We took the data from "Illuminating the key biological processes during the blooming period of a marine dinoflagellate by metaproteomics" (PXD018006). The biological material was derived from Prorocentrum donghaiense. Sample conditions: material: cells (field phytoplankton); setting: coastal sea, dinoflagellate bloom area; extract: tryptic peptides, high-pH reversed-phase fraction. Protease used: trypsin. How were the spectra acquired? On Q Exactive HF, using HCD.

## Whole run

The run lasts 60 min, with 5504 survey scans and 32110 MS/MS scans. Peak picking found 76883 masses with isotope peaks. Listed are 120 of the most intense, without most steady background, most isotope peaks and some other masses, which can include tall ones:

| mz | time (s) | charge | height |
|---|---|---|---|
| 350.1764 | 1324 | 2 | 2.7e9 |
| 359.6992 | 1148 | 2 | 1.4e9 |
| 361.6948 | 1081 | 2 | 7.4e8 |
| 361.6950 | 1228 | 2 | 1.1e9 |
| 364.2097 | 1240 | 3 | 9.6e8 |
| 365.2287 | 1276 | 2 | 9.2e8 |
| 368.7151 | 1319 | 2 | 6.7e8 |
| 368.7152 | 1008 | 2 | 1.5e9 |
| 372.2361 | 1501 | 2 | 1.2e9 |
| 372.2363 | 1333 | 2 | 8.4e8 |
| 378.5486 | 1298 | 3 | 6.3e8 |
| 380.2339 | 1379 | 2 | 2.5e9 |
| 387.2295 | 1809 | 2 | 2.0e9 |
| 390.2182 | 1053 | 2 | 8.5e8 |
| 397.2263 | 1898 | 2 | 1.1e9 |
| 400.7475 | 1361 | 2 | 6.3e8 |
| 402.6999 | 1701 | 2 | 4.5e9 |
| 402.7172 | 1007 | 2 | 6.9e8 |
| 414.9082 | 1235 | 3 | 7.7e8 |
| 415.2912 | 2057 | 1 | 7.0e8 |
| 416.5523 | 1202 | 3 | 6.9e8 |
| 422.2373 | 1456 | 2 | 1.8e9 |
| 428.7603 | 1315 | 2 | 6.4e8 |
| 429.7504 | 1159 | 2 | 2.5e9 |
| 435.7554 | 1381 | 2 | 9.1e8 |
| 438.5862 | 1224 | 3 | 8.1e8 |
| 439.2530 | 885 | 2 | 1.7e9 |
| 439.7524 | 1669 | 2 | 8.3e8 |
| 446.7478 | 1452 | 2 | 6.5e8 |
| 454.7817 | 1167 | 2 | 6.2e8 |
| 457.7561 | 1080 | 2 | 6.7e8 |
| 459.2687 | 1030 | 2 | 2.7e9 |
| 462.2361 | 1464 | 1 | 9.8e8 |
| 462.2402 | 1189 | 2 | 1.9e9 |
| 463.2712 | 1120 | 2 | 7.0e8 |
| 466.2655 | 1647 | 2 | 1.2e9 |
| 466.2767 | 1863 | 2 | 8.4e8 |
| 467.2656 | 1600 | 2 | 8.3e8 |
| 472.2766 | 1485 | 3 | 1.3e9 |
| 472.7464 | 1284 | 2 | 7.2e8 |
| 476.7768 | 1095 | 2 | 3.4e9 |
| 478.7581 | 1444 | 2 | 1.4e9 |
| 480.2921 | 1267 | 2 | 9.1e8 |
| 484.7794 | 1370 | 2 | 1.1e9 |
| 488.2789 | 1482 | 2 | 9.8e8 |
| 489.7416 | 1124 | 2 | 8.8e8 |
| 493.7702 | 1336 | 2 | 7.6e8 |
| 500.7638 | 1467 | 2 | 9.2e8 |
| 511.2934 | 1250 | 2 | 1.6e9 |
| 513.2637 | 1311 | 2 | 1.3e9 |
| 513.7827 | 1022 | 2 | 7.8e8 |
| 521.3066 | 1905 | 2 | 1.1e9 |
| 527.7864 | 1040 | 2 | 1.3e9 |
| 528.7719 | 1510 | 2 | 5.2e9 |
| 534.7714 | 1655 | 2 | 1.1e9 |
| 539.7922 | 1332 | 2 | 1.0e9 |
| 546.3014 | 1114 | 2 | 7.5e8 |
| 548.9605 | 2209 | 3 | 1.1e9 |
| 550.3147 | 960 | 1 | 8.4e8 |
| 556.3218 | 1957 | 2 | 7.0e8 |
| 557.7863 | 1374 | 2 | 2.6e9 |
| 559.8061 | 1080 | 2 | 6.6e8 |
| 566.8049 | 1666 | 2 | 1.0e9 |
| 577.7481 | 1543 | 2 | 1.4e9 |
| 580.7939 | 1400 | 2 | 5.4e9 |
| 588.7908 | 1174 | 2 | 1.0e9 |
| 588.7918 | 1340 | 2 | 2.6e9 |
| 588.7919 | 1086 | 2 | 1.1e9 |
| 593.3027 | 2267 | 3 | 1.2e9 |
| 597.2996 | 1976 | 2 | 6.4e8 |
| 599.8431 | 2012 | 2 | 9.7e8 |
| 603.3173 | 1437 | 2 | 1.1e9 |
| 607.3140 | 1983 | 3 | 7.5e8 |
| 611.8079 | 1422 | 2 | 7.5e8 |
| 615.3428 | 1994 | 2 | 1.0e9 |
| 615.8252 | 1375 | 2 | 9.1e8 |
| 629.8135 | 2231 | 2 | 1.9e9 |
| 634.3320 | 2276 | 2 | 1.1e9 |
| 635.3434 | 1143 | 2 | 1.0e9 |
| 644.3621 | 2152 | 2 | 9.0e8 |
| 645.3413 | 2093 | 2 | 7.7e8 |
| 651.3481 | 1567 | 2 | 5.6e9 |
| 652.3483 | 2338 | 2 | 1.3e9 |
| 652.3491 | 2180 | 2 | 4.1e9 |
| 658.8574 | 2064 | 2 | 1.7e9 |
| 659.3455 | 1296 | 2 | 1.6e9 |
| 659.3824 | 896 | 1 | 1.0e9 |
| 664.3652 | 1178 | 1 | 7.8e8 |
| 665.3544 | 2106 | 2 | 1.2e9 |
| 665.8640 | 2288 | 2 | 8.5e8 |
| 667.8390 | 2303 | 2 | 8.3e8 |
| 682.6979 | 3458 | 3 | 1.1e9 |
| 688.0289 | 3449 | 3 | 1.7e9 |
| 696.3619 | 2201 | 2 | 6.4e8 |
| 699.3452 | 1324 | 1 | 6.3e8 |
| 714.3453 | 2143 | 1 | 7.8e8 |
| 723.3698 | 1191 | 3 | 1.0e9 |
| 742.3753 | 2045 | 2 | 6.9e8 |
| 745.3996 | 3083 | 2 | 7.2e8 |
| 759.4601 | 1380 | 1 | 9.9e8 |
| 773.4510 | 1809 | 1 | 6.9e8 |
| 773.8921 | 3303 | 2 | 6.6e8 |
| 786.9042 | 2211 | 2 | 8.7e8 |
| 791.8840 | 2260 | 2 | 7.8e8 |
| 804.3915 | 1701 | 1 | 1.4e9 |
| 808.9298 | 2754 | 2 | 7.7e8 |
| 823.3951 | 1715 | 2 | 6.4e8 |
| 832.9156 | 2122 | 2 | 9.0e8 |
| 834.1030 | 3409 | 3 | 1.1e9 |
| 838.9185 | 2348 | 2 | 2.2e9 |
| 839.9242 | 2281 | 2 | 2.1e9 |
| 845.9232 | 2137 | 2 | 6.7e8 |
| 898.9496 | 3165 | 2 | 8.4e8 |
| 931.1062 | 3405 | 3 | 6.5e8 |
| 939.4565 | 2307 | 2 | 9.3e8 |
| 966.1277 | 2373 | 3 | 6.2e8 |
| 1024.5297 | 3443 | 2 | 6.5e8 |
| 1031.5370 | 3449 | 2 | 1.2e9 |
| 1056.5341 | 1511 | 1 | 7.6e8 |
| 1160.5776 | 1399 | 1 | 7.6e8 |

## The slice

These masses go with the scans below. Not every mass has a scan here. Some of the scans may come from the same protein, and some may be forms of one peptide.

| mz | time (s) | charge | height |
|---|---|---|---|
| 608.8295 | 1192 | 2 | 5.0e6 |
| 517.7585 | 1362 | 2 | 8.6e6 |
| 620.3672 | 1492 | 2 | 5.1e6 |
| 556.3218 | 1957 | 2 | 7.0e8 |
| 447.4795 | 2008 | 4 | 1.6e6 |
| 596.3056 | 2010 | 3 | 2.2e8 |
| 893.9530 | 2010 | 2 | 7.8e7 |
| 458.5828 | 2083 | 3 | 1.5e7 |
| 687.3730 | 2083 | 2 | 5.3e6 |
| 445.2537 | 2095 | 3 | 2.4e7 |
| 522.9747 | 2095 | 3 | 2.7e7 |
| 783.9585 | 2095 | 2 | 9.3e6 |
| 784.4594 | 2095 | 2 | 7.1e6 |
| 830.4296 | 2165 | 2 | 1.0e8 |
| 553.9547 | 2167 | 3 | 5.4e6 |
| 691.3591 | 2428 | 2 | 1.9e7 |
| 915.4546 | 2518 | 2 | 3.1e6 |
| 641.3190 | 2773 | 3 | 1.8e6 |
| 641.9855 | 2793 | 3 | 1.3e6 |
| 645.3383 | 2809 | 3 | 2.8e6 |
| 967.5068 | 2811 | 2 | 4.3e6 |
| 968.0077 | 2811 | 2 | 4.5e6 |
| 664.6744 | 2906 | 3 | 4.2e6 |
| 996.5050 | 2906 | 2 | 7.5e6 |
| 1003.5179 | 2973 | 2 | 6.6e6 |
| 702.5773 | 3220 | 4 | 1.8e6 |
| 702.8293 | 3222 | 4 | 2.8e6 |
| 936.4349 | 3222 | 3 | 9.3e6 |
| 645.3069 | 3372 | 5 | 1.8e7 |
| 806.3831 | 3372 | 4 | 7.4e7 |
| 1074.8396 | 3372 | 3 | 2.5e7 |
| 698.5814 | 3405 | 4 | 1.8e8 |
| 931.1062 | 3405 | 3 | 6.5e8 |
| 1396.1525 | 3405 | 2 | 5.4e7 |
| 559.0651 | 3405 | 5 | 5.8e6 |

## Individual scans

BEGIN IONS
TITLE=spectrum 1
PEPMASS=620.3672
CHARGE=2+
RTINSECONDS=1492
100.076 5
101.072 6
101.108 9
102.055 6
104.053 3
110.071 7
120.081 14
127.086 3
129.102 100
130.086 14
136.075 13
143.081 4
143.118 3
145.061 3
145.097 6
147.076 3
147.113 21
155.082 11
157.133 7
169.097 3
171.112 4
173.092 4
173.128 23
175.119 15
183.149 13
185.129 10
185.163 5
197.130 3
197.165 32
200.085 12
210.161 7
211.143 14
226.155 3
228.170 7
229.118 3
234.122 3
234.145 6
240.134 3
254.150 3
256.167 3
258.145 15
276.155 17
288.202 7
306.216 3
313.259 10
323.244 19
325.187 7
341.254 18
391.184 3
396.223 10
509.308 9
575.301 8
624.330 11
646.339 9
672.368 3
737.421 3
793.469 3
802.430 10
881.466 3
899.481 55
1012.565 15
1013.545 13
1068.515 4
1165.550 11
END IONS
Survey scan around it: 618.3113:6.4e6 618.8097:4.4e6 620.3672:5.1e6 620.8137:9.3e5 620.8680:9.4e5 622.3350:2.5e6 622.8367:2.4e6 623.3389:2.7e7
Best candidate: KVLPGVAALDEK
Reliability: 99%
Source protein: Phosphoglycerate kinase (PCOR1329_LOCUS10514, A0ABN9QEV2, Prorocentrum cordatum)
Peak identities: 147.113 [y1+], 276.155 [y2+], 391.184 [y3+], 575.301 [y5+], 646.339 [y6+], 802.430 [y8+], 899.481 [y9+], 1012.565 [y10+], 228.170 [b2+], 341.254 [b3+], 129.102 [y1-H2O+], 130.086 [y1-NH3+], 258.145 [y2-H2O+], 881.466 [y9-H2O+], 210.161 [b2-H2O+], 211.143 [b2-NH3+], 323.244 [b3-H2O+], 101.108 [a1+], 313.259 [a3+], 254.150 [internal PGV], 256.167 [internal AAL], 325.187 [internal PGVA], 396.223 [internal PGVAA], 509.308 [internal PGVAAL], 102.055 [imm. E]

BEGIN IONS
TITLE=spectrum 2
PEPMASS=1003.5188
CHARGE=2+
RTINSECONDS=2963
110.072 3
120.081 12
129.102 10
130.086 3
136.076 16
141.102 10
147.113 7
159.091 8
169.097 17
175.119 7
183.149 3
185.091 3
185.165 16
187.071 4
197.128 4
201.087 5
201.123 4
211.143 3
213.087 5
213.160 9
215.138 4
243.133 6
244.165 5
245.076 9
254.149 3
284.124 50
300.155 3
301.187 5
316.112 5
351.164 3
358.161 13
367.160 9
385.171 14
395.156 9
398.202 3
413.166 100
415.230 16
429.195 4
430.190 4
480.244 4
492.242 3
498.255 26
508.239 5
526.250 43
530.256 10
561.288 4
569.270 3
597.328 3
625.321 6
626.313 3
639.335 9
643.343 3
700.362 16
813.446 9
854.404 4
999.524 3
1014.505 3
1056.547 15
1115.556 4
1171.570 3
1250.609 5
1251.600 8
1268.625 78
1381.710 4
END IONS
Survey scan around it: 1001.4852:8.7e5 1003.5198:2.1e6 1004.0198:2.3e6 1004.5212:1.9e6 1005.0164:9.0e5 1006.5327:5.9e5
Best candidate: unassigned

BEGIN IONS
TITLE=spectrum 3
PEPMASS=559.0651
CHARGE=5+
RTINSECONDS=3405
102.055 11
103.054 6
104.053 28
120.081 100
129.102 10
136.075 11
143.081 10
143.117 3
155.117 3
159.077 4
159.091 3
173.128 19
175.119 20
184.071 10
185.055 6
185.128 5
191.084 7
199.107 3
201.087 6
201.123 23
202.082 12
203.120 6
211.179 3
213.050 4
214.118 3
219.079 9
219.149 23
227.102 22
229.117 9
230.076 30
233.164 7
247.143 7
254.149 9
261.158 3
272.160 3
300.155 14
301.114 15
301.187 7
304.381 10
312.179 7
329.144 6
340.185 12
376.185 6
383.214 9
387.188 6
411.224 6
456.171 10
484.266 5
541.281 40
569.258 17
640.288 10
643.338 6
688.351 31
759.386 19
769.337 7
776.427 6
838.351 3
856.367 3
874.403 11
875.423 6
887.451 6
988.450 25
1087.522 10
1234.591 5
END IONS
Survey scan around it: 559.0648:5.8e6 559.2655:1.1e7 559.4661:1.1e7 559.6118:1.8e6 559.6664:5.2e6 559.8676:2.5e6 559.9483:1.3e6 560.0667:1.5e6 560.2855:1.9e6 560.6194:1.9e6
Best candidate: NDPELAESMASLADLFVNDAFGTAHR
Reliability: 99%
Source protein: Phosphoglycerate kinase (PCOR1329_LOCUS10514, A0ABN9QEV2, Prorocentrum cordatum)
Peak identities: 175.119 [y1+], 312.179 [y2+], 383.214 [y3+], 484.266 [y4+], 541.281 [y5+], 688.351 [y6+], 759.386 [y7+], 874.403 [y8+], 988.450 [y9+], 1087.522 [y10+], 1234.591 [y11+], 230.076 [b2+], 456.171 [b4+], 569.258 [b5+], 640.288 [b6+], 769.337 [b7+], 856.367 [b8+], 213.050 [b2-NH3+], 838.351 [b8-H2O+], 202.082 [a2+], 159.077 [internal AS], 173.128 [internal SL-CO], 185.128 [internal LA], 191.084 [internal SM-CO], 199.107 [internal PE-CO], 201.087 [internal AE], 201.123 [internal SL], 214.118 [internal VN], 219.079 [internal SM], 219.149 [internal FV-CO], 227.102 [internal PE], 229.117 [internal DL], 233.164 [internal LF-CO], 247.143 [internal FV], 254.149 [internal ASL-H2O], 261.158 [internal LF], 272.160 [internal ASL], 300.155 [internal LAD], 301.114 [internal NDA], 329.144 [internal VND], 340.185 [internal PEL], 376.185 [internal DLF], 387.188 [internal SLAD], 411.224 [internal PELA], 102.055 [imm. E], 104.053 [imm. M], 120.081 [imm. F]

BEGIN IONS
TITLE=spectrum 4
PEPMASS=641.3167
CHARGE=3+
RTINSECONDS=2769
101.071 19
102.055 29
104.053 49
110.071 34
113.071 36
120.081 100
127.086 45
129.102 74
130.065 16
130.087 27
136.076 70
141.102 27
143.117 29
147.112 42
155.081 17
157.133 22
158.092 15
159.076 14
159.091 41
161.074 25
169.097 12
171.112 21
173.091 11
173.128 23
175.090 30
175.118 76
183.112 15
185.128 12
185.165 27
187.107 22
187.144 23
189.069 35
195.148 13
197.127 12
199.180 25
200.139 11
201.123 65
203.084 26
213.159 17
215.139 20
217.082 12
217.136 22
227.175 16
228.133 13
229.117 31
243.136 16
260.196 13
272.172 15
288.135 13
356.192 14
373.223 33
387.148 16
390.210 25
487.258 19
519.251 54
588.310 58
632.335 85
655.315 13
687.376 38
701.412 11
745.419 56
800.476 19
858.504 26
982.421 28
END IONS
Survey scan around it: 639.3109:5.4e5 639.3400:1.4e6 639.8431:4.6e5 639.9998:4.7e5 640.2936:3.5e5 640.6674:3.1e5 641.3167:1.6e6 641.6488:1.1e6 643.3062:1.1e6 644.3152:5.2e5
Best candidate: AMVSGMSEGDVLILENTR
Reliability: 80%
Other contenders: GMVSAMSEGDVLILENTR 10%
More than one peptide fits the precursor and some of the fragments.
Peak identities (best match): 175.118 [y1+], 390.210 [y3+], 519.251 [y4+], 632.335 [y5+], 745.419 [y6+], 858.504 [y7+], 203.084 [b2+], 158.092 [y1-NH3+], 175.090 [a2+], 102.055 [imm. E], 104.053 [imm. M]

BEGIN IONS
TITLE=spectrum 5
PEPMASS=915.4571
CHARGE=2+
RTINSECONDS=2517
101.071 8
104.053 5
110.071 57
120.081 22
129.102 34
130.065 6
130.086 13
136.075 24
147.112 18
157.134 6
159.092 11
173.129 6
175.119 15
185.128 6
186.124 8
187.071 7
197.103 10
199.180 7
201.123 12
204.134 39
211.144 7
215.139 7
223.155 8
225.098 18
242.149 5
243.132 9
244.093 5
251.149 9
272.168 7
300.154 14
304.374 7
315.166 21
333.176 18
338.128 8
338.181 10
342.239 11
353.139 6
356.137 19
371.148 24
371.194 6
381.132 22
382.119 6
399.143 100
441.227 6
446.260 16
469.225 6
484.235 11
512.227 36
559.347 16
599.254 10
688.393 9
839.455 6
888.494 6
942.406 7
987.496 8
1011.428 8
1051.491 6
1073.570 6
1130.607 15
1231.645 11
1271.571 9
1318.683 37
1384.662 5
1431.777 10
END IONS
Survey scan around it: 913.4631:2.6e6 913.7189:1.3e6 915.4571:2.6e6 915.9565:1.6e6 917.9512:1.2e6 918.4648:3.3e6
Best candidate: (carb)-MSHISTGGGASLELLEGK
Reliability: 85%
Source protein: Phosphoglycerate kinase (PCOR1329_LOCUS10514, A0ABN9QEV2, Prorocentrum cordatum)
Peak identities: 147.112 [y1+], 204.134 [y2+], 333.176 [y3+], 446.260 [y4+], 559.347 [y5+], 688.393 [y6+], 888.494 [y8+], 1073.570 [y11+], 1130.607 [y12+], 1231.645 [y13+], 1318.683 [y14+], 1431.777 [y15+], 399.143 [b3+], 512.227 [b4+], 599.254 [b5+], 942.406 [b10+], 1271.571 [b13+], 1384.662 [b14+], 129.102 [y1-H2O+], 130.086 [y1-NH3+], 186.124 [y2-H2O+], 315.166 [y3-H2O+], 381.132 [b3-H2O+], 1011.428 [b11-H2O+], 371.148 [a3+], 484.235 [a4+], 173.129 [internal IS-CO], 187.071 [internal EG], 197.103 [internal SH-CO], 201.123 [internal IS], 215.139 [internal LE-CO], 223.155 [internal HI-CO], 225.098 [internal SH], 243.132 [internal LE], 251.149 [internal HI], 300.154 [internal LEG], 338.181 [internal SHI], 104.053 [imm. M], 110.071 [imm. H]

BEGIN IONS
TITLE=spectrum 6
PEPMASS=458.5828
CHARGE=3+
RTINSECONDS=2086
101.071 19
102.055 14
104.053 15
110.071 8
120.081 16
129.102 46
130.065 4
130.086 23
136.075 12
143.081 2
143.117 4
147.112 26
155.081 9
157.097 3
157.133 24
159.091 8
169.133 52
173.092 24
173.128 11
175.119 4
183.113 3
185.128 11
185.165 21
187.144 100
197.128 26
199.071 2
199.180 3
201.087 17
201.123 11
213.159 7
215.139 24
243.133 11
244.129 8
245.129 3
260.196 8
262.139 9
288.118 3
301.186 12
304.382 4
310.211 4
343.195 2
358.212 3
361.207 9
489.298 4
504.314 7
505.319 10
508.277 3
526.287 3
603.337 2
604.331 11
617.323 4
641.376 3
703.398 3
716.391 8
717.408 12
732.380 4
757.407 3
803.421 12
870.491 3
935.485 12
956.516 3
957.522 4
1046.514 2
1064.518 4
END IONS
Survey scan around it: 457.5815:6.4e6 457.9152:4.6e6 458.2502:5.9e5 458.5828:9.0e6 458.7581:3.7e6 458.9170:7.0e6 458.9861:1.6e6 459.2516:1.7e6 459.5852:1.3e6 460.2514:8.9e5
Best candidate: PVIESMLDKVDK
Reliability: 99%
Source protein: a variant or close relative of Phosphoglycerate kinase (PCOR1329_LOCUS10514, A0ABN9QEV2, Prorocentrum cordatum)
Peak identities: 147.112 [y1+], 262.139 [y2+], 361.207 [y3+], 489.298 [y4+], 604.331 [y5+], 717.408 [y6+], 935.485 [y8+], 1064.518 [y9+], 197.128 [b2+], 310.211 [b3+], 526.287 [b5+], 129.102 [y1-H2O+], 130.086 [y1-NH3+], 244.129 [y2-H2O+], 343.195 [y3-H2O+], 1046.514 [y9-H2O+], 508.277 [b5-H2O+], 169.133 [a2+], 102.055 [imm. E], 104.053 [imm. M]

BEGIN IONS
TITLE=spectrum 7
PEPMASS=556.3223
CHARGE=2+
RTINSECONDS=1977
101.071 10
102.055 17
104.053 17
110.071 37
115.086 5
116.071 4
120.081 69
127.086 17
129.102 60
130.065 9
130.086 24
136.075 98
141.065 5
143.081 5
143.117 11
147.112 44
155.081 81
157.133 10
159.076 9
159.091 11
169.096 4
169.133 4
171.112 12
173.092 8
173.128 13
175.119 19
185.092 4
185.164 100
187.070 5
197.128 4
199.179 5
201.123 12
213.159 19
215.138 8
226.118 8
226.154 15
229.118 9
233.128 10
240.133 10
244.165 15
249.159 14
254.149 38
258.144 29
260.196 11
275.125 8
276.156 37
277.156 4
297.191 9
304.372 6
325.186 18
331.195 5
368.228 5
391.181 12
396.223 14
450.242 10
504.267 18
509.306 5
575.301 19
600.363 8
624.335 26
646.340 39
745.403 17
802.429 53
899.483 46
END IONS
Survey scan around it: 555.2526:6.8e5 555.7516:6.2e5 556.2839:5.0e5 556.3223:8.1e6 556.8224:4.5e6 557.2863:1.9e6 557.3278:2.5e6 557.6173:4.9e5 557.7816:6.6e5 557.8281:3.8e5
Best candidate: not identified

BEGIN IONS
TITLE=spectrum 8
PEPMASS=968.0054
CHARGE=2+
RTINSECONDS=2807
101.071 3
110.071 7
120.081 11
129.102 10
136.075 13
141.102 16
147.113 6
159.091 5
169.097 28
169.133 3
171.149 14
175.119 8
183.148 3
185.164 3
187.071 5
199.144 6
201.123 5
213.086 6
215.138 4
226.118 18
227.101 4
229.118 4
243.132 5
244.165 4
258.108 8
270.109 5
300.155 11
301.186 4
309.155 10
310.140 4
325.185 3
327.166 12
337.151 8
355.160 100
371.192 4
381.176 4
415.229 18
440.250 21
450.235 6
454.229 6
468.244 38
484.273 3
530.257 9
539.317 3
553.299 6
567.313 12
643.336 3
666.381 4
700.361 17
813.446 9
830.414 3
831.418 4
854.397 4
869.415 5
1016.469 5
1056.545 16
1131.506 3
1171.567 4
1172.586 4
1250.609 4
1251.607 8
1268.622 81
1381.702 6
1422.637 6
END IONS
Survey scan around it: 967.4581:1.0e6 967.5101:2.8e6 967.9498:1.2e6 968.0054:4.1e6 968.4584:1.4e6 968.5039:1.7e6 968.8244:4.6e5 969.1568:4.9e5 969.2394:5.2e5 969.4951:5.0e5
Best candidate: VVPADAIPDGWLGLDNGPK as its M+1 isotope
Reliability: 99%
Source protein: Phosphoglycerate kinase (PCOR1329_LOCUS10514, A0ABN9QEV2, Prorocentrum cordatum)
Peak identities: 147.113 [y1+], 244.165 [y2+], 301.186 [y3+], 415.229 [y4+], 530.257 [y5+], 643.336 [y6+], 700.361 [y7+], 813.446 [y8+], 1056.545 [y10+], 1171.567 [y11+], 1268.622 [y12+], 1381.702 [y13+], 199.144 [b2+], 553.299 [b6+], 666.381 [b7+], 129.102 [y1-H2O+], 1250.609 [y12-H2O+], 1251.607 [y12-NH3+], 171.149 [a2+], 258.108 [internal ADA], 270.109 [internal PDG], 300.155 [internal DAI], 355.160 [internal PADA], 371.192 [internal ADAI], 468.244 [internal PADAI], 159.091 [imm. W]

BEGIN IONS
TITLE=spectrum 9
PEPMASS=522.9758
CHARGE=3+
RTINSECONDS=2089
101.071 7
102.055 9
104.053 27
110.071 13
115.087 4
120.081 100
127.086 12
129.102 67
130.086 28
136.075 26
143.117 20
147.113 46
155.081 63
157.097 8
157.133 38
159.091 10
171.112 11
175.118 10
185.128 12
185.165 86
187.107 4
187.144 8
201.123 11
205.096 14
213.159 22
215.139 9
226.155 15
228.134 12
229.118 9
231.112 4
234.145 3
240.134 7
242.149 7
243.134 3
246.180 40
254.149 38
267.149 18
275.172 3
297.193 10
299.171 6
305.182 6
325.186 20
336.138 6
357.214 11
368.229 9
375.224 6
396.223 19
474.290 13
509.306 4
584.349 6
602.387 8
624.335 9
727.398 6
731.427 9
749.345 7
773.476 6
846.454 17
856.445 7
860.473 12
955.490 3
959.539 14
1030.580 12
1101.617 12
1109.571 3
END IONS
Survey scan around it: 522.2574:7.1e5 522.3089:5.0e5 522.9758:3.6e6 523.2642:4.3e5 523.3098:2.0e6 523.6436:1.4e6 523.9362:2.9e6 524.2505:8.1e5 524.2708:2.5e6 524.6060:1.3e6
Best candidate: VLPGVAALDEKVEVK
Reliability: 99%
Source protein: Phosphoglycerate kinase (PCOR1329_LOCUS10514, A0ABN9QEV2, Prorocentrum cordatum)
Peak identities: 147.113 [y1+], 246.180 [y2+], 375.224 [y3+], 474.290 [y4+], 602.387 [y5+], 731.427 [y6+], 846.454 [y7+], 959.539 [y8+], 1030.580 [y9+], 1101.617 [y10+], 213.159 [b2+], 129.102 [y1-H2O+], 130.086 [y1-NH3+], 357.214 [y3-H2O+], 185.165 [a2+], 228.134 [internal GVA], 242.149 [internal VAA], 254.149 [internal PGV], 299.171 [internal GVAA], 325.186 [internal PGVA], 396.223 [internal PGVAA], 509.306 [internal PGVAAL], 102.055 [imm. E]

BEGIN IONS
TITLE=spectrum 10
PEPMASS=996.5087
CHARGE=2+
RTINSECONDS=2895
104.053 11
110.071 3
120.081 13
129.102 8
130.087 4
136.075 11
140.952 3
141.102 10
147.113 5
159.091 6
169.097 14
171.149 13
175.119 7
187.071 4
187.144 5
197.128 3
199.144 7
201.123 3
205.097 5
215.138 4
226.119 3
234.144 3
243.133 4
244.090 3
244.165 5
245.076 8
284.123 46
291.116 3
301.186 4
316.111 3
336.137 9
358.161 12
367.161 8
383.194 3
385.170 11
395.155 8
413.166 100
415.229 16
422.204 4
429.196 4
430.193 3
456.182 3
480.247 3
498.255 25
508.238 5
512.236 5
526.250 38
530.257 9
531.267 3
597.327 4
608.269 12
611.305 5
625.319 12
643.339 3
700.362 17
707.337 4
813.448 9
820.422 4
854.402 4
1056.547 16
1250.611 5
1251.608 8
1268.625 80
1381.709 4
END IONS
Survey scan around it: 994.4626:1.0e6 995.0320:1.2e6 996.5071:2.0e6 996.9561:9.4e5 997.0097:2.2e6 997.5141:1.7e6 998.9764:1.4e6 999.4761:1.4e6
Best candidate: no peptide assigned

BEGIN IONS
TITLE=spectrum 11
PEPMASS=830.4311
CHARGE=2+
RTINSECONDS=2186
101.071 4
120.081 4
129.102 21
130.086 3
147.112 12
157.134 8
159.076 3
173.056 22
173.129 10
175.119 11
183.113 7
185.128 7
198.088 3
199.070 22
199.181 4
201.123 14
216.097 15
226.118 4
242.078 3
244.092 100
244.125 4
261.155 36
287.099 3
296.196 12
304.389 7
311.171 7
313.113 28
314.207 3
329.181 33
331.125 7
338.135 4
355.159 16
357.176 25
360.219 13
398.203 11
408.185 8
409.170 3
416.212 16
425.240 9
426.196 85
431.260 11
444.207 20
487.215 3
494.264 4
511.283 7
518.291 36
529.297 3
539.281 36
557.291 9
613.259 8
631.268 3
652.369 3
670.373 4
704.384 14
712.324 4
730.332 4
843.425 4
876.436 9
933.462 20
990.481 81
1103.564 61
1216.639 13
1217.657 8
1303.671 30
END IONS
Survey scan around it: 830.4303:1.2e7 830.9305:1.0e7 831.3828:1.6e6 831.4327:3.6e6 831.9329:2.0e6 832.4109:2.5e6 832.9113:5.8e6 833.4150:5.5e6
Best candidate: N(deam)GAISIIGGGDSVSAVNK
Reliability: 99%
Source protein: Phosphoglycerate kinase (PCOR1329_LOCUS10514, A0ABN9QEV2, Prorocentrum cordatum)
Peak identities: 147.112 [y1+], 261.155 [y2+], 360.219 [y3+], 431.260 [y4+], 518.291 [y5+], 704.384 [y7+], 876.436 [y9+], 933.462 [y10+], 990.481 [y11+], 1103.564 [y12+], 1216.639 [y13+], 1303.671 [y14+], 173.056 [b2+], 244.092 [b3+], 357.176 [b4+], 444.207 [b5+], 557.291 [b6+], 670.373 [b7+], 129.102 [y1-H2O+], 130.086 [y1-NH3+], 244.125 [y2-NH3+], 426.196 [b5-H2O+], 539.281 [b6-H2O+], 652.369 [b7-H2O+], 216.097 [a3+], 329.181 [a4+], 416.212 [a5+], 529.297 [a6+], 157.134 [internal AI-CO], 159.076 [internal SA], 173.129 [internal IS-CO], 183.113 [internal IS-H2O], 185.128 [internal AI], 201.123 [internal IS], 287.099 [internal GGGD], 296.196 [internal ISI-H2O], 314.207 [internal ISI]

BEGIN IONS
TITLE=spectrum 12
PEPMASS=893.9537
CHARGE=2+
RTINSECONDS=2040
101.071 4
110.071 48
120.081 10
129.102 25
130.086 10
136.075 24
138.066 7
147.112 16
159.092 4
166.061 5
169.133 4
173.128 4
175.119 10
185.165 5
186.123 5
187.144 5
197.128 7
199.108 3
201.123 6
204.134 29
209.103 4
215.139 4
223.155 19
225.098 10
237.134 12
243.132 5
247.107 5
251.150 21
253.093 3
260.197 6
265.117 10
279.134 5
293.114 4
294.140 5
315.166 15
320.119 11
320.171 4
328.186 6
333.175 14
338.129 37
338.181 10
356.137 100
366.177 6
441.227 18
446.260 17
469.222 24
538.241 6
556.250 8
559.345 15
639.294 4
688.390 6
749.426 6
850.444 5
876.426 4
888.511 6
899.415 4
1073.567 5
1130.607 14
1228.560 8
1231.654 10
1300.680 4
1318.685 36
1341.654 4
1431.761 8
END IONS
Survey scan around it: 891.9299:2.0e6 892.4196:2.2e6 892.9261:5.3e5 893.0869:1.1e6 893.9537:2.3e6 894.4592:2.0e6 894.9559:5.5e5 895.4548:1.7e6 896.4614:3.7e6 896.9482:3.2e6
Compared with scan 5, this peptide measures about 43.01 Da lighter. Recurring here: scan 5's y5+, y6+, y8+, y11+, y12+, y13+, y14+ and y15+. Moved by the same mass: that scan's b3+ to 356.137, b4+ to 469.222, b5+ to 556.250, b10+ to 899.415, b13+ to 1228.560.
Best candidate: MSHISTGGGASLELLEGK
Reliability: 99%
Source protein: Phosphoglycerate kinase (PCOR1329_LOCUS10514, A0ABN9QEV2, Prorocentrum cordatum)
Peak identities: 147.112 [y1+], 204.134 [y2+], 333.175 [y3+], 446.260 [y4+], 559.345 [y5+], 688.390 [y6+], 888.511 [y8+], 1073.567 [y11+], 1130.607 [y12+], 1231.654 [y13+], 1318.685 [y14+], 1431.761 [y15+], 356.137 [b3+], 469.222 [b4+], 556.250 [b5+], 899.415 [b10+], 1228.560 [b13+], 1341.654 [b14+], 129.102 [y1-H2O+], 130.086 [y1-NH3+], 186.123 [y2-H2O+], 315.166 [y3-H2O+], 1300.680 [y14-H2O+], 338.129 [b3-H2O+], 538.241 [b5-H2O+], 639.294 [b6-H2O+], 441.227 [a4+], 173.128 [internal IS-CO], 201.123 [internal IS], 215.139 [internal LE-CO], 223.155 [internal HI-CO], 225.098 [internal SH], 243.132 [internal LE], 251.150 [internal HI], 320.171 [internal SHI-H2O], 338.181 [internal SHI], 110.071 [imm. H]

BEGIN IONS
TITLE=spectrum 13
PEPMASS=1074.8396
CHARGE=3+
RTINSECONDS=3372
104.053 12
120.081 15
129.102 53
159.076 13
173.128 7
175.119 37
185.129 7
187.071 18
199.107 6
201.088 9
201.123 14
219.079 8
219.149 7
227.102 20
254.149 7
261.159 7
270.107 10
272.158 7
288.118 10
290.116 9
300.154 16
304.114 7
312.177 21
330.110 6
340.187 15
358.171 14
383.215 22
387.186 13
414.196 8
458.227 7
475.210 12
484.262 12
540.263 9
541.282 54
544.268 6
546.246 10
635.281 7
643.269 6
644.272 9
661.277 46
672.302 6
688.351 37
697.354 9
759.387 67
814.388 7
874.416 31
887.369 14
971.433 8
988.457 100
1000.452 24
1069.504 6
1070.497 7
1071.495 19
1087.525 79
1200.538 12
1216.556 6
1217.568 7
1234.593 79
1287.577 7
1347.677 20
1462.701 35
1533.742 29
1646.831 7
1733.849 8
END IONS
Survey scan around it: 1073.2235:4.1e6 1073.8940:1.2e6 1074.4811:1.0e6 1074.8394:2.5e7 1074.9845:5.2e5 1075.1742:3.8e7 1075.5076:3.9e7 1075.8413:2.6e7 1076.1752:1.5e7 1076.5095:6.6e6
Best candidate: unknown

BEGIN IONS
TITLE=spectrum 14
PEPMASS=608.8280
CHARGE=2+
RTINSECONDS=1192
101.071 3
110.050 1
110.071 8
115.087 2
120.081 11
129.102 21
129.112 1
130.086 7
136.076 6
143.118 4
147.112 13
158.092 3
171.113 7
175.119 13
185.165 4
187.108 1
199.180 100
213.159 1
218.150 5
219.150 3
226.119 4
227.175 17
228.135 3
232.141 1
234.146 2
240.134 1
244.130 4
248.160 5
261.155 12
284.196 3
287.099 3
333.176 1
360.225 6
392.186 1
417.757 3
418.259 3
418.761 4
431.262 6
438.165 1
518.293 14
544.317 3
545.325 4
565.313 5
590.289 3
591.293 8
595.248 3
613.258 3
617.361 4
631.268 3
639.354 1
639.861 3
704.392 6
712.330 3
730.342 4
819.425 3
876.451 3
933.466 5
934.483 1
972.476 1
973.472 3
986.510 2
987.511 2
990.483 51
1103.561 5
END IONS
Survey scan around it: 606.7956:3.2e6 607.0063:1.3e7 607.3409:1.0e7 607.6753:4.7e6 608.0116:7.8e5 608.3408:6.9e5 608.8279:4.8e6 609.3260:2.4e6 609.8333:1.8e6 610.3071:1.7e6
Compared with scan 11, the neutral mass is about 443.21 Da lighter. The peaks in common include scan 11's y3+, y4+, y5+, y7+, y9+, y10+, y11+ and y12+.
Best candidate: IIGGGDSVSAVNK
Reliability: 99%
Source protein: Phosphoglycerate kinase (PCOR1329_LOCUS10514, A0ABN9QEV2, Prorocentrum cordatum)
Peak identities: 147.112 [y1+], 261.155 [y2+], 360.225 [y3+], 431.262 [y4+], 518.293 [y5+], 617.361 [y6+], 704.392 [y7+], 819.425 [y8+], 876.451 [y9+], 933.466 [y10+], 990.483 [y11+], 1103.561 [y12+], 227.175 [b2+], 284.196 [b3+], 129.102 [y1-H2O+], 130.086 [y1-NH3+], 244.130 [y2-NH3+], 972.476 [y11-H2O+], 199.180 [a2+], 143.118 [internal IG-CO], 171.113 [internal IG], 187.108 [internal SV], 228.135 [internal IGG], 287.099 [internal GGGD]

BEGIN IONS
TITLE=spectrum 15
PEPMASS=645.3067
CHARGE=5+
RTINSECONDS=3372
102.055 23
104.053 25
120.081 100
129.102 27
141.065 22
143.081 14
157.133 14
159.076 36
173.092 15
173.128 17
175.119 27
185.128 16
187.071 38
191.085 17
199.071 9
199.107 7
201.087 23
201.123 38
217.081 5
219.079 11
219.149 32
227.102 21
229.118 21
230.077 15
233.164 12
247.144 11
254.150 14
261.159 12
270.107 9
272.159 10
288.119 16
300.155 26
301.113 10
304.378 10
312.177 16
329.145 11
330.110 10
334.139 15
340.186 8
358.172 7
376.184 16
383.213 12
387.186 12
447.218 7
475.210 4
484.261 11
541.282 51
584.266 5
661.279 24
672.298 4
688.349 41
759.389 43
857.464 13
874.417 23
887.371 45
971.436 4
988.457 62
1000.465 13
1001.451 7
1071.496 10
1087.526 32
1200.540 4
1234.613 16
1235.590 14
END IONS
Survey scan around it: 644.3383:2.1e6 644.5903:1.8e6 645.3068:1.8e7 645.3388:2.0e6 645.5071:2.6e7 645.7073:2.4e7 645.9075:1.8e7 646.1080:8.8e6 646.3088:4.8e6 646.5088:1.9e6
Best candidate: GETKNDP(ox)ELAESMASLADLFVNDAFGTAHR
Reliability: 25%
Source protein: Phosphoglycerate kinase (PCOR1329_LOCUS10514, A0ABN9QEV2, Prorocentrum cordatum), if the peptide is right
Peak identities: 175.119 [y1+], 312.177 [y2+], 383.213 [y3+], 484.261 [y4+], 541.282 [y5+], 688.349 [y6+], 759.389 [y7+], 874.417 [y8+], 988.457 [y9+], 1087.526 [y10+], 187.071 [b2+], 288.119 [b3+], 887.371 [b8+], 1000.465 [b9+], 1071.496 [b10+], 1200.540 [b11+], 971.436 [y9-NH3+], 270.107 [b3-H2O+], 159.076 [a2+], 157.133 [internal LA-CO], 173.092 [internal TA], 173.128 [internal SL-CO], 185.128 [internal LA], 191.085 [internal SM-CO], 199.071 [internal ES-H2O], 201.087 [internal AE], 201.123 [internal SL], 217.081 [internal ES], 219.079 [internal SM], 219.149 [internal FV-CO], 229.118 [internal DL], 230.077 [internal ND], 233.164 [internal LF-CO], 247.144 [internal FV], 254.150 [internal ASL-H2O], 261.159 [internal LF], 272.159 [internal ASL], 300.155 [internal LAD], 301.113 [internal NDA], 329.145 [internal VND], 334.139 [internal DAF], 358.172 [internal KND], 376.184 [internal DLF], 387.186 [internal SLAD], 102.055 [imm. E], 104.053 [imm. M], 120.081 [imm. F]

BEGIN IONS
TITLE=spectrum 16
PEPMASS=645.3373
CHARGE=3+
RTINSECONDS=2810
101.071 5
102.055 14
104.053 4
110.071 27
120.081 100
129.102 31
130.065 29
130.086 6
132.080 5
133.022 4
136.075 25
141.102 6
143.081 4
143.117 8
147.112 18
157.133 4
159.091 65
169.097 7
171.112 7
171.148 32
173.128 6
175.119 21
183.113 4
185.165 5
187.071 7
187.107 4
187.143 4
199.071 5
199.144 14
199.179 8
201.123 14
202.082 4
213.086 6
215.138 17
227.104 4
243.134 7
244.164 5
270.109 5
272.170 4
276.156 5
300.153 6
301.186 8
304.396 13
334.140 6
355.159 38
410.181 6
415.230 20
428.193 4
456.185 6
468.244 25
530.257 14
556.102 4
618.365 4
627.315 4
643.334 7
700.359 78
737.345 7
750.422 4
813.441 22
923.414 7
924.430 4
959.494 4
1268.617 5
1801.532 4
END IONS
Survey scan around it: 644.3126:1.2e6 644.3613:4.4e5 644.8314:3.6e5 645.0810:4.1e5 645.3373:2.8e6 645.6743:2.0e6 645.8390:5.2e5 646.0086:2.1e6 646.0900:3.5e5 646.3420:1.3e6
Best candidate: VVPADAIPDGWLGLDNGPK
Reliability: 99%
Source protein: Phosphoglycerate kinase (PCOR1329_LOCUS10514, A0ABN9QEV2, Prorocentrum cordatum)
Peak identities: 147.112 [y1+], 244.164 [y2+], 301.186 [y3+], 415.230 [y4+], 530.257 [y5+], 643.334 [y6+], 700.359 [y7+], 813.441 [y8+], 1268.617 [y12+], 199.144 [b2+], 129.102 [y1-H2O+], 130.086 [y1-NH3+], 171.148 [a2+], 270.109 [internal PDG], 300.153 [internal DAI], 355.159 [internal PADA], 456.185 [internal PDGW], 468.244 [internal PADAI], 159.091 [imm. W]

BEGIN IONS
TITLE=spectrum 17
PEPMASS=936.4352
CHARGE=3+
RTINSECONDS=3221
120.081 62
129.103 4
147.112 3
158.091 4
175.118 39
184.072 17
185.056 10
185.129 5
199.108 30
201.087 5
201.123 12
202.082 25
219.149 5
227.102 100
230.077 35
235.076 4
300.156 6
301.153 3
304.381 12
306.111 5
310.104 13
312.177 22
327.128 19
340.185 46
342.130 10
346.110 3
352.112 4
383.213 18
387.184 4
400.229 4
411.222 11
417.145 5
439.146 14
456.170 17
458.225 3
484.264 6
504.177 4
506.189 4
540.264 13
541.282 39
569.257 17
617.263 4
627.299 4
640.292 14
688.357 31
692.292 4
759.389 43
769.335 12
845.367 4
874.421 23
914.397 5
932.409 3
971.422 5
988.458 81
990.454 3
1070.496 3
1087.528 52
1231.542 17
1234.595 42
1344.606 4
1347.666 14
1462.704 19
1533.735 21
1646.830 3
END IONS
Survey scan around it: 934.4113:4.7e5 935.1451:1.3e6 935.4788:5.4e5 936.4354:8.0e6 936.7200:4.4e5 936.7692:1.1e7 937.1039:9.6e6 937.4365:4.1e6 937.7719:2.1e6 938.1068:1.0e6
Relative to scan 3, this peptide measures about 15.99 Da heavier. Recurring here: scan 3's y4+, y5+, y6+, y7+, y8+, y9+, y10+ and y11+.
Best candidate: NDPELAESM(ox)ASLADLFVNDAFGTAHR
Reliability: 99%
Source protein: Phosphoglycerate kinase (PCOR1329_LOCUS10514, A0ABN9QEV2, Prorocentrum cordatum)
Peak identities: 175.118 [y1+], 312.177 [y2+], 383.213 [y3+], 484.264 [y4+], 541.282 [y5+], 688.357 [y6+], 759.389 [y7+], 874.421 [y8+], 988.458 [y9+], 1087.528 [y10+], 1234.595 [y11+], 1347.666 [y12+], 1462.704 [y13+], 1533.735 [y14+], 1646.830 [y15+], 230.077 [b2+], 327.128 [b3+], 456.170 [b4+], 569.257 [b5+], 640.292 [b6+], 769.335 [b7+], 158.091 [y1-NH3+], 971.422 [y9-NH3+], 1070.496 [y10-NH3+], 310.104 [b3-NH3+], 439.146 [b4-NH3+], 202.082 [a2+], 185.129 [internal LA], 199.108 [internal PE-CO], 201.087 [internal AE], 201.123 [internal SL], 227.102 [internal PE], 235.076 [internal SM(ox)], 300.156 [internal LAD], 306.111 [internal SM(ox)A], 340.185 [internal PEL], 342.130 [internal DPE], 387.184 [internal SLAD], 411.222 [internal PELA], 540.264 [internal PELAE], 627.299 [internal PELAES], 120.081 [imm. F]

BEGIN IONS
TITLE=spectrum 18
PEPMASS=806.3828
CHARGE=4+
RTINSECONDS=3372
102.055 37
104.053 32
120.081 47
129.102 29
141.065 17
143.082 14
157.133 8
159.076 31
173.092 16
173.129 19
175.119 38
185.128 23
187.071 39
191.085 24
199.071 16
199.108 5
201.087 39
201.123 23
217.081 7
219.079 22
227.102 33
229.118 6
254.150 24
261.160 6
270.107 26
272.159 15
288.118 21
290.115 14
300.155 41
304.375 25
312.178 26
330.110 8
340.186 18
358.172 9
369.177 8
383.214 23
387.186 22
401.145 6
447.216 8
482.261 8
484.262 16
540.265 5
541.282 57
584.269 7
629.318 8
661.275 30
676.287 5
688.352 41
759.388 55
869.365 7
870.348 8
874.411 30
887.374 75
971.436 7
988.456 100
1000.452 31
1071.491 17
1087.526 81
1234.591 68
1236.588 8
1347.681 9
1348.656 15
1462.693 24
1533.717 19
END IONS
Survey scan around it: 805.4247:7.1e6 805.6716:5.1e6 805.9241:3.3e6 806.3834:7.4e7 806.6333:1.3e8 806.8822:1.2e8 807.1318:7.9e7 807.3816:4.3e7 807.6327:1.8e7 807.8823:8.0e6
Best candidate: no confident match

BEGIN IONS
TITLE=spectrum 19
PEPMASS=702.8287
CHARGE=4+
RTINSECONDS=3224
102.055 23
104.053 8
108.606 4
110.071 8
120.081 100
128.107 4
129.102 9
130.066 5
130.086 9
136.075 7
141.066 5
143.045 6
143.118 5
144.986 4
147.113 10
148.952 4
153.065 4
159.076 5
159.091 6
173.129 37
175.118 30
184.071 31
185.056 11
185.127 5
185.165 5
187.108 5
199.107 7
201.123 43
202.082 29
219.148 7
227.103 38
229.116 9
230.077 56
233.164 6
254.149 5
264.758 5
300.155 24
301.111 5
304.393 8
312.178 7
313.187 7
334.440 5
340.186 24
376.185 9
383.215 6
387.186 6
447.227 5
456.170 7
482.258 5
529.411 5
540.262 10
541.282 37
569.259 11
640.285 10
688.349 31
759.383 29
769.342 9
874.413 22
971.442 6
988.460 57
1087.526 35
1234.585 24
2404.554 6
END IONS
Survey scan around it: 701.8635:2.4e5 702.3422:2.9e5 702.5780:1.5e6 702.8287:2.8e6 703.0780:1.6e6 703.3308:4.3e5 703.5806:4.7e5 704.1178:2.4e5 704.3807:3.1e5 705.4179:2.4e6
Best candidate: NDPELAESM(ox)ASLADLFVNDAFGTAHR as its M+1 isotope
Reliability: 99%
Source protein: Phosphoglycerate kinase (PCOR1329_LOCUS10514, A0ABN9QEV2, Prorocentrum cordatum)
Peak identities: 175.118 [y1+], 312.178 [y2+], 383.215 [y3+], 541.282 [y5+], 688.349 [y6+], 759.383 [y7+], 874.413 [y8+], 988.460 [y9+], 1087.526 [y10+], 1234.585 [y11+], 230.077 [b2+], 456.170 [b4+], 569.259 [b5+], 640.285 [b6+], 769.342 [b7+], 971.442 [y9-NH3+], 202.082 [a2+], 141.066 [internal AS-H2O], 159.076 [internal AS], 173.129 [internal SL-CO], 185.127 [internal LA], 199.107 [internal PE-CO], 201.123 [internal SL], 227.103 [internal PE], 229.116 [internal DL], 300.155 [internal LAD], 301.111 [internal NDA], 340.186 [internal PEL], 376.185 [internal DLF], 387.186 [internal SLAD], 540.262 [internal PELAE], 102.055 [imm. E], 104.053 [imm. M], 110.071 [imm. H], 120.081 [imm. F]

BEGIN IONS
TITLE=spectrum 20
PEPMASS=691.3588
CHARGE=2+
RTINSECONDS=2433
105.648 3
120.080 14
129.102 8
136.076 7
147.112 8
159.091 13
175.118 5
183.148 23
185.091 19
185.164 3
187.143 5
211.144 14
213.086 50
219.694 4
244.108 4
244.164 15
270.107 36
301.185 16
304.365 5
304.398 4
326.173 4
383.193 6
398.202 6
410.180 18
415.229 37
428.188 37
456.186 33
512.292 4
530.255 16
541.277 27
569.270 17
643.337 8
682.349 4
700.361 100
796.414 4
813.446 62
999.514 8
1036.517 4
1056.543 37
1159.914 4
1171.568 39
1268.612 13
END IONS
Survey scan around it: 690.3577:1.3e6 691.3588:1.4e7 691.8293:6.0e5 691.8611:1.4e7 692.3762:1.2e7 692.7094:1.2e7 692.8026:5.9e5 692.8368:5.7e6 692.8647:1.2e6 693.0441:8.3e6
Compared with scan 16, the neutral mass is about 552.29 Da lighter. Recurring here: scan 16's y2+, y3+, y4+, y5+, y6+, y7+, y8+ and y12+.
Best candidate: IPDGWLGLDNGPK
Reliability: 99%
Source protein: Phosphoglycerate kinase (PCOR1329_LOCUS10514, A0ABN9QEV2, Prorocentrum cordatum)
Peak identities: 147.112 [y1+], 244.164 [y2+], 301.185 [y3+], 415.229 [y4+], 530.255 [y5+], 643.337 [y6+], 700.361 [y7+], 813.446 [y8+], 999.514 [y9+], 1056.543 [y10+], 1171.568 [y11+], 1268.612 [y12+], 211.144 [b2+], 326.173 [b3+], 383.193 [b4+], 569.270 [b5+], 682.349 [b6+], 129.102 [y1-H2O+], 398.202 [y4-NH3+], 796.414 [y8-NH3+], 183.148 [a2+], 541.277 [a5+], 185.091 [internal PD-CO], 213.086 [internal PD], 244.108 [internal GW], 270.107 [internal PDG], 456.186 [internal PDGW], 159.091 [imm. W]

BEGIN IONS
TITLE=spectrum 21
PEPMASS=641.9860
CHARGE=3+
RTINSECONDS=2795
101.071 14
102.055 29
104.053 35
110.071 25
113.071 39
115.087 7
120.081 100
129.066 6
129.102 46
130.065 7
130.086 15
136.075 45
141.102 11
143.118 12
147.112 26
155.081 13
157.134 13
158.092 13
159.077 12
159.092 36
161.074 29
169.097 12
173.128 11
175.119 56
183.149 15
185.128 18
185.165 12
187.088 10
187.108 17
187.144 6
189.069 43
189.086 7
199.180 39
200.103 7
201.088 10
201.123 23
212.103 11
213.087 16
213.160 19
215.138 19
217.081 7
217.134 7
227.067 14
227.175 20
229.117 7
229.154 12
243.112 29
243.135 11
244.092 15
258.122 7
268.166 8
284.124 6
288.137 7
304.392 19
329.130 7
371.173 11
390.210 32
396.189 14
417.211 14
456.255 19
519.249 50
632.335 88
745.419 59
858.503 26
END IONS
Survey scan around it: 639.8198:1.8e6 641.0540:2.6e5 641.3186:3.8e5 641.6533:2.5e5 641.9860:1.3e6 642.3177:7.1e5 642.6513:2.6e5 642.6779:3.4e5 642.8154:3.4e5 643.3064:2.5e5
Best candidate: GMVSAMSEGDVLILENTR as its M+2 isotope
Reliability: 85%
Source protein: Phosphoglycerate kinase (PCOR1329_LOCUS10514, A0ABN9QEV2, Prorocentrum cordatum)
Peak identities: 175.119 [y1+], 390.210 [y3+], 519.249 [y4+], 632.335 [y5+], 745.419 [y6+], 858.503 [y7+], 189.069 [b2+], 288.137 [b3+], 158.092 [y1-NH3+], 161.074 [a2+], 102.055 [imm. E], 104.053 [imm. M]

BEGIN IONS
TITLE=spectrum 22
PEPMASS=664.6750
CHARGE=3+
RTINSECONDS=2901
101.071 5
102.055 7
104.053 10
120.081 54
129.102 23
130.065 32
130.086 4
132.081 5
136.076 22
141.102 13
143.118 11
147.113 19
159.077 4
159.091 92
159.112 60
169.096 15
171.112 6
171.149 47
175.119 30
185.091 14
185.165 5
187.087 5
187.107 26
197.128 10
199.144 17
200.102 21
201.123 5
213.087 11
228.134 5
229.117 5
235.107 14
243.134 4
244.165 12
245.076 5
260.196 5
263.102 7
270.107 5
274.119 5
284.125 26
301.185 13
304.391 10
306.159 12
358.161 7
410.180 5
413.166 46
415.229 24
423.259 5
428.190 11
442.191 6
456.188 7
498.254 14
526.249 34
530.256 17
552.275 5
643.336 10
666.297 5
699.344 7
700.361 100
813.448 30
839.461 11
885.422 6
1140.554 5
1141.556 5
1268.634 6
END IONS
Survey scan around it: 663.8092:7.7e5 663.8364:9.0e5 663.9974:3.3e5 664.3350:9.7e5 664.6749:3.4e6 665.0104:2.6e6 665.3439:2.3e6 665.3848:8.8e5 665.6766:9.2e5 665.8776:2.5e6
Compared with scan 20, the neutral mass is about 610.30 Da heavier. The peaks in common include scan 20's y2+, y3+, y4+, y5+, y6+, y7+, y8+ and y12+.
Best candidate: VVPADQ(deam)IPDGWLGLDNGPK
Reliability: 65%
Other contenders: VVPADQIPDGWLGLDNGPK as its M+1 isotope 25%
The 1 Da shift has two readings: isotope or deamidation.
Source protein: a variant or close relative of Phosphoglycerate kinase (PCOR1329_LOCUS10514, A0ABN9QEV2, Prorocentrum cordatum)
Peak identities (best match): 147.113 [y1+], 244.165 [y2+], 301.185 [y3+], 415.229 [y4+], 530.256 [y5+], 643.336 [y6+], 700.361 [y7+], 813.448 [y8+], 1268.634 [y12+], 199.144 [b2+], 129.102 [y1-H2O+], 130.086 [y1-NH3+], 171.149 [a2+], 270.107 [internal PDG], 284.125 [internal PAD], 358.161 [internal DQ(deam)I], 413.166 [internal PADQ(deam)], 456.188 [internal PDGW], 526.249 [internal PADQ(deam)I], 159.091 [imm. W]

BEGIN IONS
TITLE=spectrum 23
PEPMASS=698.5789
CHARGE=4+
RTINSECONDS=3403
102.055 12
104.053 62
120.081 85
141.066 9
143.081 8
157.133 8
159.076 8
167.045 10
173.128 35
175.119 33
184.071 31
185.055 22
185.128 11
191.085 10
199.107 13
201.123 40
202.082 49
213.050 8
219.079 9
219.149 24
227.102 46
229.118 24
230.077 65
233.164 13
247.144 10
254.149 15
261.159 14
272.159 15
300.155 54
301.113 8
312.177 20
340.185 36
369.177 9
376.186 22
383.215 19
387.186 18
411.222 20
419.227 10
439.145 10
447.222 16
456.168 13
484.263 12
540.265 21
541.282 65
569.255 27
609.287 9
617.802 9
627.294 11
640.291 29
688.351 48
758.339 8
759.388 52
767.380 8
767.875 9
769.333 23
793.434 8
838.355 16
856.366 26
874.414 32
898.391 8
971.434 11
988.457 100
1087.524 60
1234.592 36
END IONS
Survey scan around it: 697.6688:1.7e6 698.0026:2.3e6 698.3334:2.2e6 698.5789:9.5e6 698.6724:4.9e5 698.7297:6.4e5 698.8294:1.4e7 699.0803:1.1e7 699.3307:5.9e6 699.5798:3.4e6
Same neutral mass as scan 3, in a different charge state and at about the same time. Shared peaks include that scan's y4+, y5+, y6+, y7+, y8+, y9+, y10+ and y11+.
Best candidate: NDPELAESMASLADLFVNDAFGTAHR
Reliability: 99%
Source protein: Phosphoglycerate kinase (PCOR1329_LOCUS10514, A0ABN9QEV2, Prorocentrum cordatum)
Peak identities: 175.119 [y1+], 312.177 [y2+], 383.215 [y3+], 484.263 [y4+], 541.282 [y5+], 688.351 [y6+], 759.388 [y7+], 874.414 [y8+], 988.457 [y9+], 1087.524 [y10+], 1234.592 [y11+], 617.802 [y11++], 767.380 [y14++], 230.077 [b2+], 456.168 [b4+], 569.255 [b5+], 640.291 [b6+], 769.333 [b7+], 856.366 [b8+], 971.434 [y9-NH3+], 609.287 [y11-NH3++], 213.050 [b2-NH3+], 439.145 [b4-NH3+], 838.355 [b8-H2O+], 202.082 [a2+], 141.066 [internal AS-H2O], 157.133 [internal LA-CO], 159.076 [internal AS], 173.128 [internal SL-CO], 185.128 [internal LA], 191.085 [internal SM-CO], 199.107 [internal PE-CO], 201.123 [internal SL], 219.079 [internal SM], 219.149 [internal FV-CO], 227.102 [internal PE], 229.118 [internal DL], 233.164 [internal LF-CO], 247.144 [internal FV], 254.149 [internal ASL-H2O], 261.159 [internal LF], 272.159 [internal ASL], 300.155 [internal LAD], 301.113 [internal NDA], 340.185 [internal PEL], 376.186 [internal DLF], 387.186 [internal SLAD], 411.222 [internal PELA], 447.222 [internal ADLF], 540.265 [internal PELAE], 627.294 [internal PELAES], 102.055 [imm. E], 104.053 [imm. M], 120.081 [imm. F], 767.875 [y14++ 13C]

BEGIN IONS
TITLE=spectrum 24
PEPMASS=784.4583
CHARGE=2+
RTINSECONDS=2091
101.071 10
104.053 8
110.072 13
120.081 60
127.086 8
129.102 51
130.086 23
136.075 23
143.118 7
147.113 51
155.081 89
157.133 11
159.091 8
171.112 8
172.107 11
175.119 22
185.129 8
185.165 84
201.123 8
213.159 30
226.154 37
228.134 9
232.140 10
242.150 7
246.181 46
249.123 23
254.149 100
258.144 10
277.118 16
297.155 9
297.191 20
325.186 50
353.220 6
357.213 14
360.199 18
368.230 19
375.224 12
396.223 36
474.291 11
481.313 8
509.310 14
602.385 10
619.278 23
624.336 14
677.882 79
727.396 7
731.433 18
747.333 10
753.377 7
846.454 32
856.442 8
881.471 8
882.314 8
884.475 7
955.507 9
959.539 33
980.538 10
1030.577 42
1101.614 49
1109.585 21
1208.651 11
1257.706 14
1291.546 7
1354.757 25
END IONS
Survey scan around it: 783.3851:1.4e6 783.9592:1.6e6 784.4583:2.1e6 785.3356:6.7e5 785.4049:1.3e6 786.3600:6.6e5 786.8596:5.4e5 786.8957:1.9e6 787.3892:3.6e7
Best candidate: VLPGVAALDEKVEVK as its M+1 isotope
Reliability: 99%
Source protein: Phosphoglycerate kinase (PCOR1329_LOCUS10514, A0ABN9QEV2, Prorocentrum cordatum)
Peak identities: 147.113 [y1+], 246.181 [y2+], 375.224 [y3+], 474.291 [y4+], 602.385 [y5+], 731.433 [y6+], 846.454 [y7+], 959.539 [y8+], 1030.577 [y9+], 1101.614 [y10+], 1257.706 [y12+], 1354.757 [y13+], 677.882 [y13++], 213.159 [b2+], 129.102 [y1-H2O+], 130.086 [y1-NH3+], 357.213 [y3-H2O+], 185.165 [a2+], 228.134 [internal GVA], 242.150 [internal VAA], 254.149 [internal PGV], 325.186 [internal PGVA], 396.223 [internal PGVAA], 509.310 [internal PGVAAL]

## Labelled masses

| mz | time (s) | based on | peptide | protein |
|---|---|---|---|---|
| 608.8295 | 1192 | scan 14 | IIGGGDSVSAVNK | Phosphoglycerate kinase (A0ABN9QEV2) |
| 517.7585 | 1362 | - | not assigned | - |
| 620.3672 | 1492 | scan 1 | KVLPGVAALDEK | Phosphoglycerate kinase (A0ABN9QEV2) |
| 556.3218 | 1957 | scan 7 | not assigned | - |
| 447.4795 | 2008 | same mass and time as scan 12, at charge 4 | MSHISTGGGASLELLEGK | Phosphoglycerate kinase (A0ABN9QEV2) |
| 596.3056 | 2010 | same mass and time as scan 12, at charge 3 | MSHISTGGGASLELLEGK | Phosphoglycerate kinase (A0ABN9QEV2) |
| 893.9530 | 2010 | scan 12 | MSHISTGGGASLELLEGK | Phosphoglycerate kinase (A0ABN9QEV2) |
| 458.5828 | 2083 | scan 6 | PVIESMLDKVDK | a variant or close relative of Phosphoglycerate kinase (A0ABN9QEV2) |
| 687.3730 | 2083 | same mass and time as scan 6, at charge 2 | PVIESMLDKVDK | a variant or close relative of Phosphoglycerate kinase (A0ABN9QEV2) |
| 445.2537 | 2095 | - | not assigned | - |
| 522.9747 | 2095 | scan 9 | VLPGVAALDEKVEVK | Phosphoglycerate kinase (A0ABN9QEV2) |
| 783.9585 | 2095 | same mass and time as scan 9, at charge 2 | VLPGVAALDEKVEVK | Phosphoglycerate kinase (A0ABN9QEV2) |
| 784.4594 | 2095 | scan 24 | VLPGVAALDEKVEVK as its M+1 isotope | Phosphoglycerate kinase (A0ABN9QEV2) |
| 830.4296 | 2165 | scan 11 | N(deam)GAISIIGGGDSVSAVNK | Phosphoglycerate kinase (A0ABN9QEV2) |
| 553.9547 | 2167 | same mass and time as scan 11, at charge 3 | N(deam)GAISIIGGGDSVSAVNK | Phosphoglycerate kinase (A0ABN9QEV2) |
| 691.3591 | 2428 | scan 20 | IPDGWLGLDNGPK | Phosphoglycerate kinase (A0ABN9QEV2) |
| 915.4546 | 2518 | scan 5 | (carb)-MSHISTGGGASLELLEGK | Phosphoglycerate kinase (A0ABN9QEV2) |
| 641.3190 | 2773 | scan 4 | AMVSGMSEGDVLILENTR (uncertain) | - |
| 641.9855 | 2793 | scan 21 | GMVSAMSEGDVLILENTR as its M+2 isotope | Phosphoglycerate kinase (A0ABN9QEV2) |
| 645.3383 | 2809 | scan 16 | VVPADAIPDGWLGLDNGPK | Phosphoglycerate kinase (A0ABN9QEV2) |
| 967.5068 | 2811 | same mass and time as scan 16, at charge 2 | VVPADAIPDGWLGLDNGPK | Phosphoglycerate kinase (A0ABN9QEV2) |
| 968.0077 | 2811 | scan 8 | VVPADAIPDGWLGLDNGPK as its M+1 isotope | Phosphoglycerate kinase (A0ABN9QEV2) |
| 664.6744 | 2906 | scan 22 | VVPADQ(deam)IPDGWLGLDNGPK (uncertain) | a variant or close relative of Phosphoglycerate kinase (A0ABN9QEV2) |
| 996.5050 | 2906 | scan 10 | not assigned | - |
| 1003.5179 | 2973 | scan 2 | not assigned | - |
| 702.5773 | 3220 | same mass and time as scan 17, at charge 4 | NDPELAESM(ox)ASLADLFVNDAFGTAHR | Phosphoglycerate kinase (A0ABN9QEV2) |
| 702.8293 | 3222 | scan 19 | NDPELAESM(ox)ASLADLFVNDAFGTAHR as its M+1 isotope | Phosphoglycerate kinase (A0ABN9QEV2) |
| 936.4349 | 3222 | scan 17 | NDPELAESM(ox)ASLADLFVNDAFGTAHR | Phosphoglycerate kinase (A0ABN9QEV2) |
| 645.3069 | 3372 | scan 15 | GETKNDP(ox)ELAESMASLADLFVNDAFGTAHR (only a guess) | Phosphoglycerate kinase (A0ABN9QEV2), if the peptide is right |
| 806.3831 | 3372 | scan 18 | not assigned | - |
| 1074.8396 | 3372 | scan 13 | not assigned | - |
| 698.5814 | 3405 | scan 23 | NDPELAESMASLADLFVNDAFGTAHR | Phosphoglycerate kinase (A0ABN9QEV2) |
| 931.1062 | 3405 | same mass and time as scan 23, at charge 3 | NDPELAESMASLADLFVNDAFGTAHR | Phosphoglycerate kinase (A0ABN9QEV2) |
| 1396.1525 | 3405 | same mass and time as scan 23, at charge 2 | NDPELAESMASLADLFVNDAFGTAHR | Phosphoglycerate kinase (A0ABN9QEV2) |
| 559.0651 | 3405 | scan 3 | NDPELAESMASLADLFVNDAFGTAHR | Phosphoglycerate kinase (A0ABN9QEV2) |

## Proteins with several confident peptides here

- Scans 1, 3, 5, 6, 8, 9, 11, 12, 14, 16, 17, 19, 20, 21, 22, 23 and 24: 11 peptides of Phosphoglycerate kinase (PCOR1329_LOCUS10514, A0ABN9QEV2, Prorocentrum cordatum) or of its close relatives. Scan 15 may belong here too.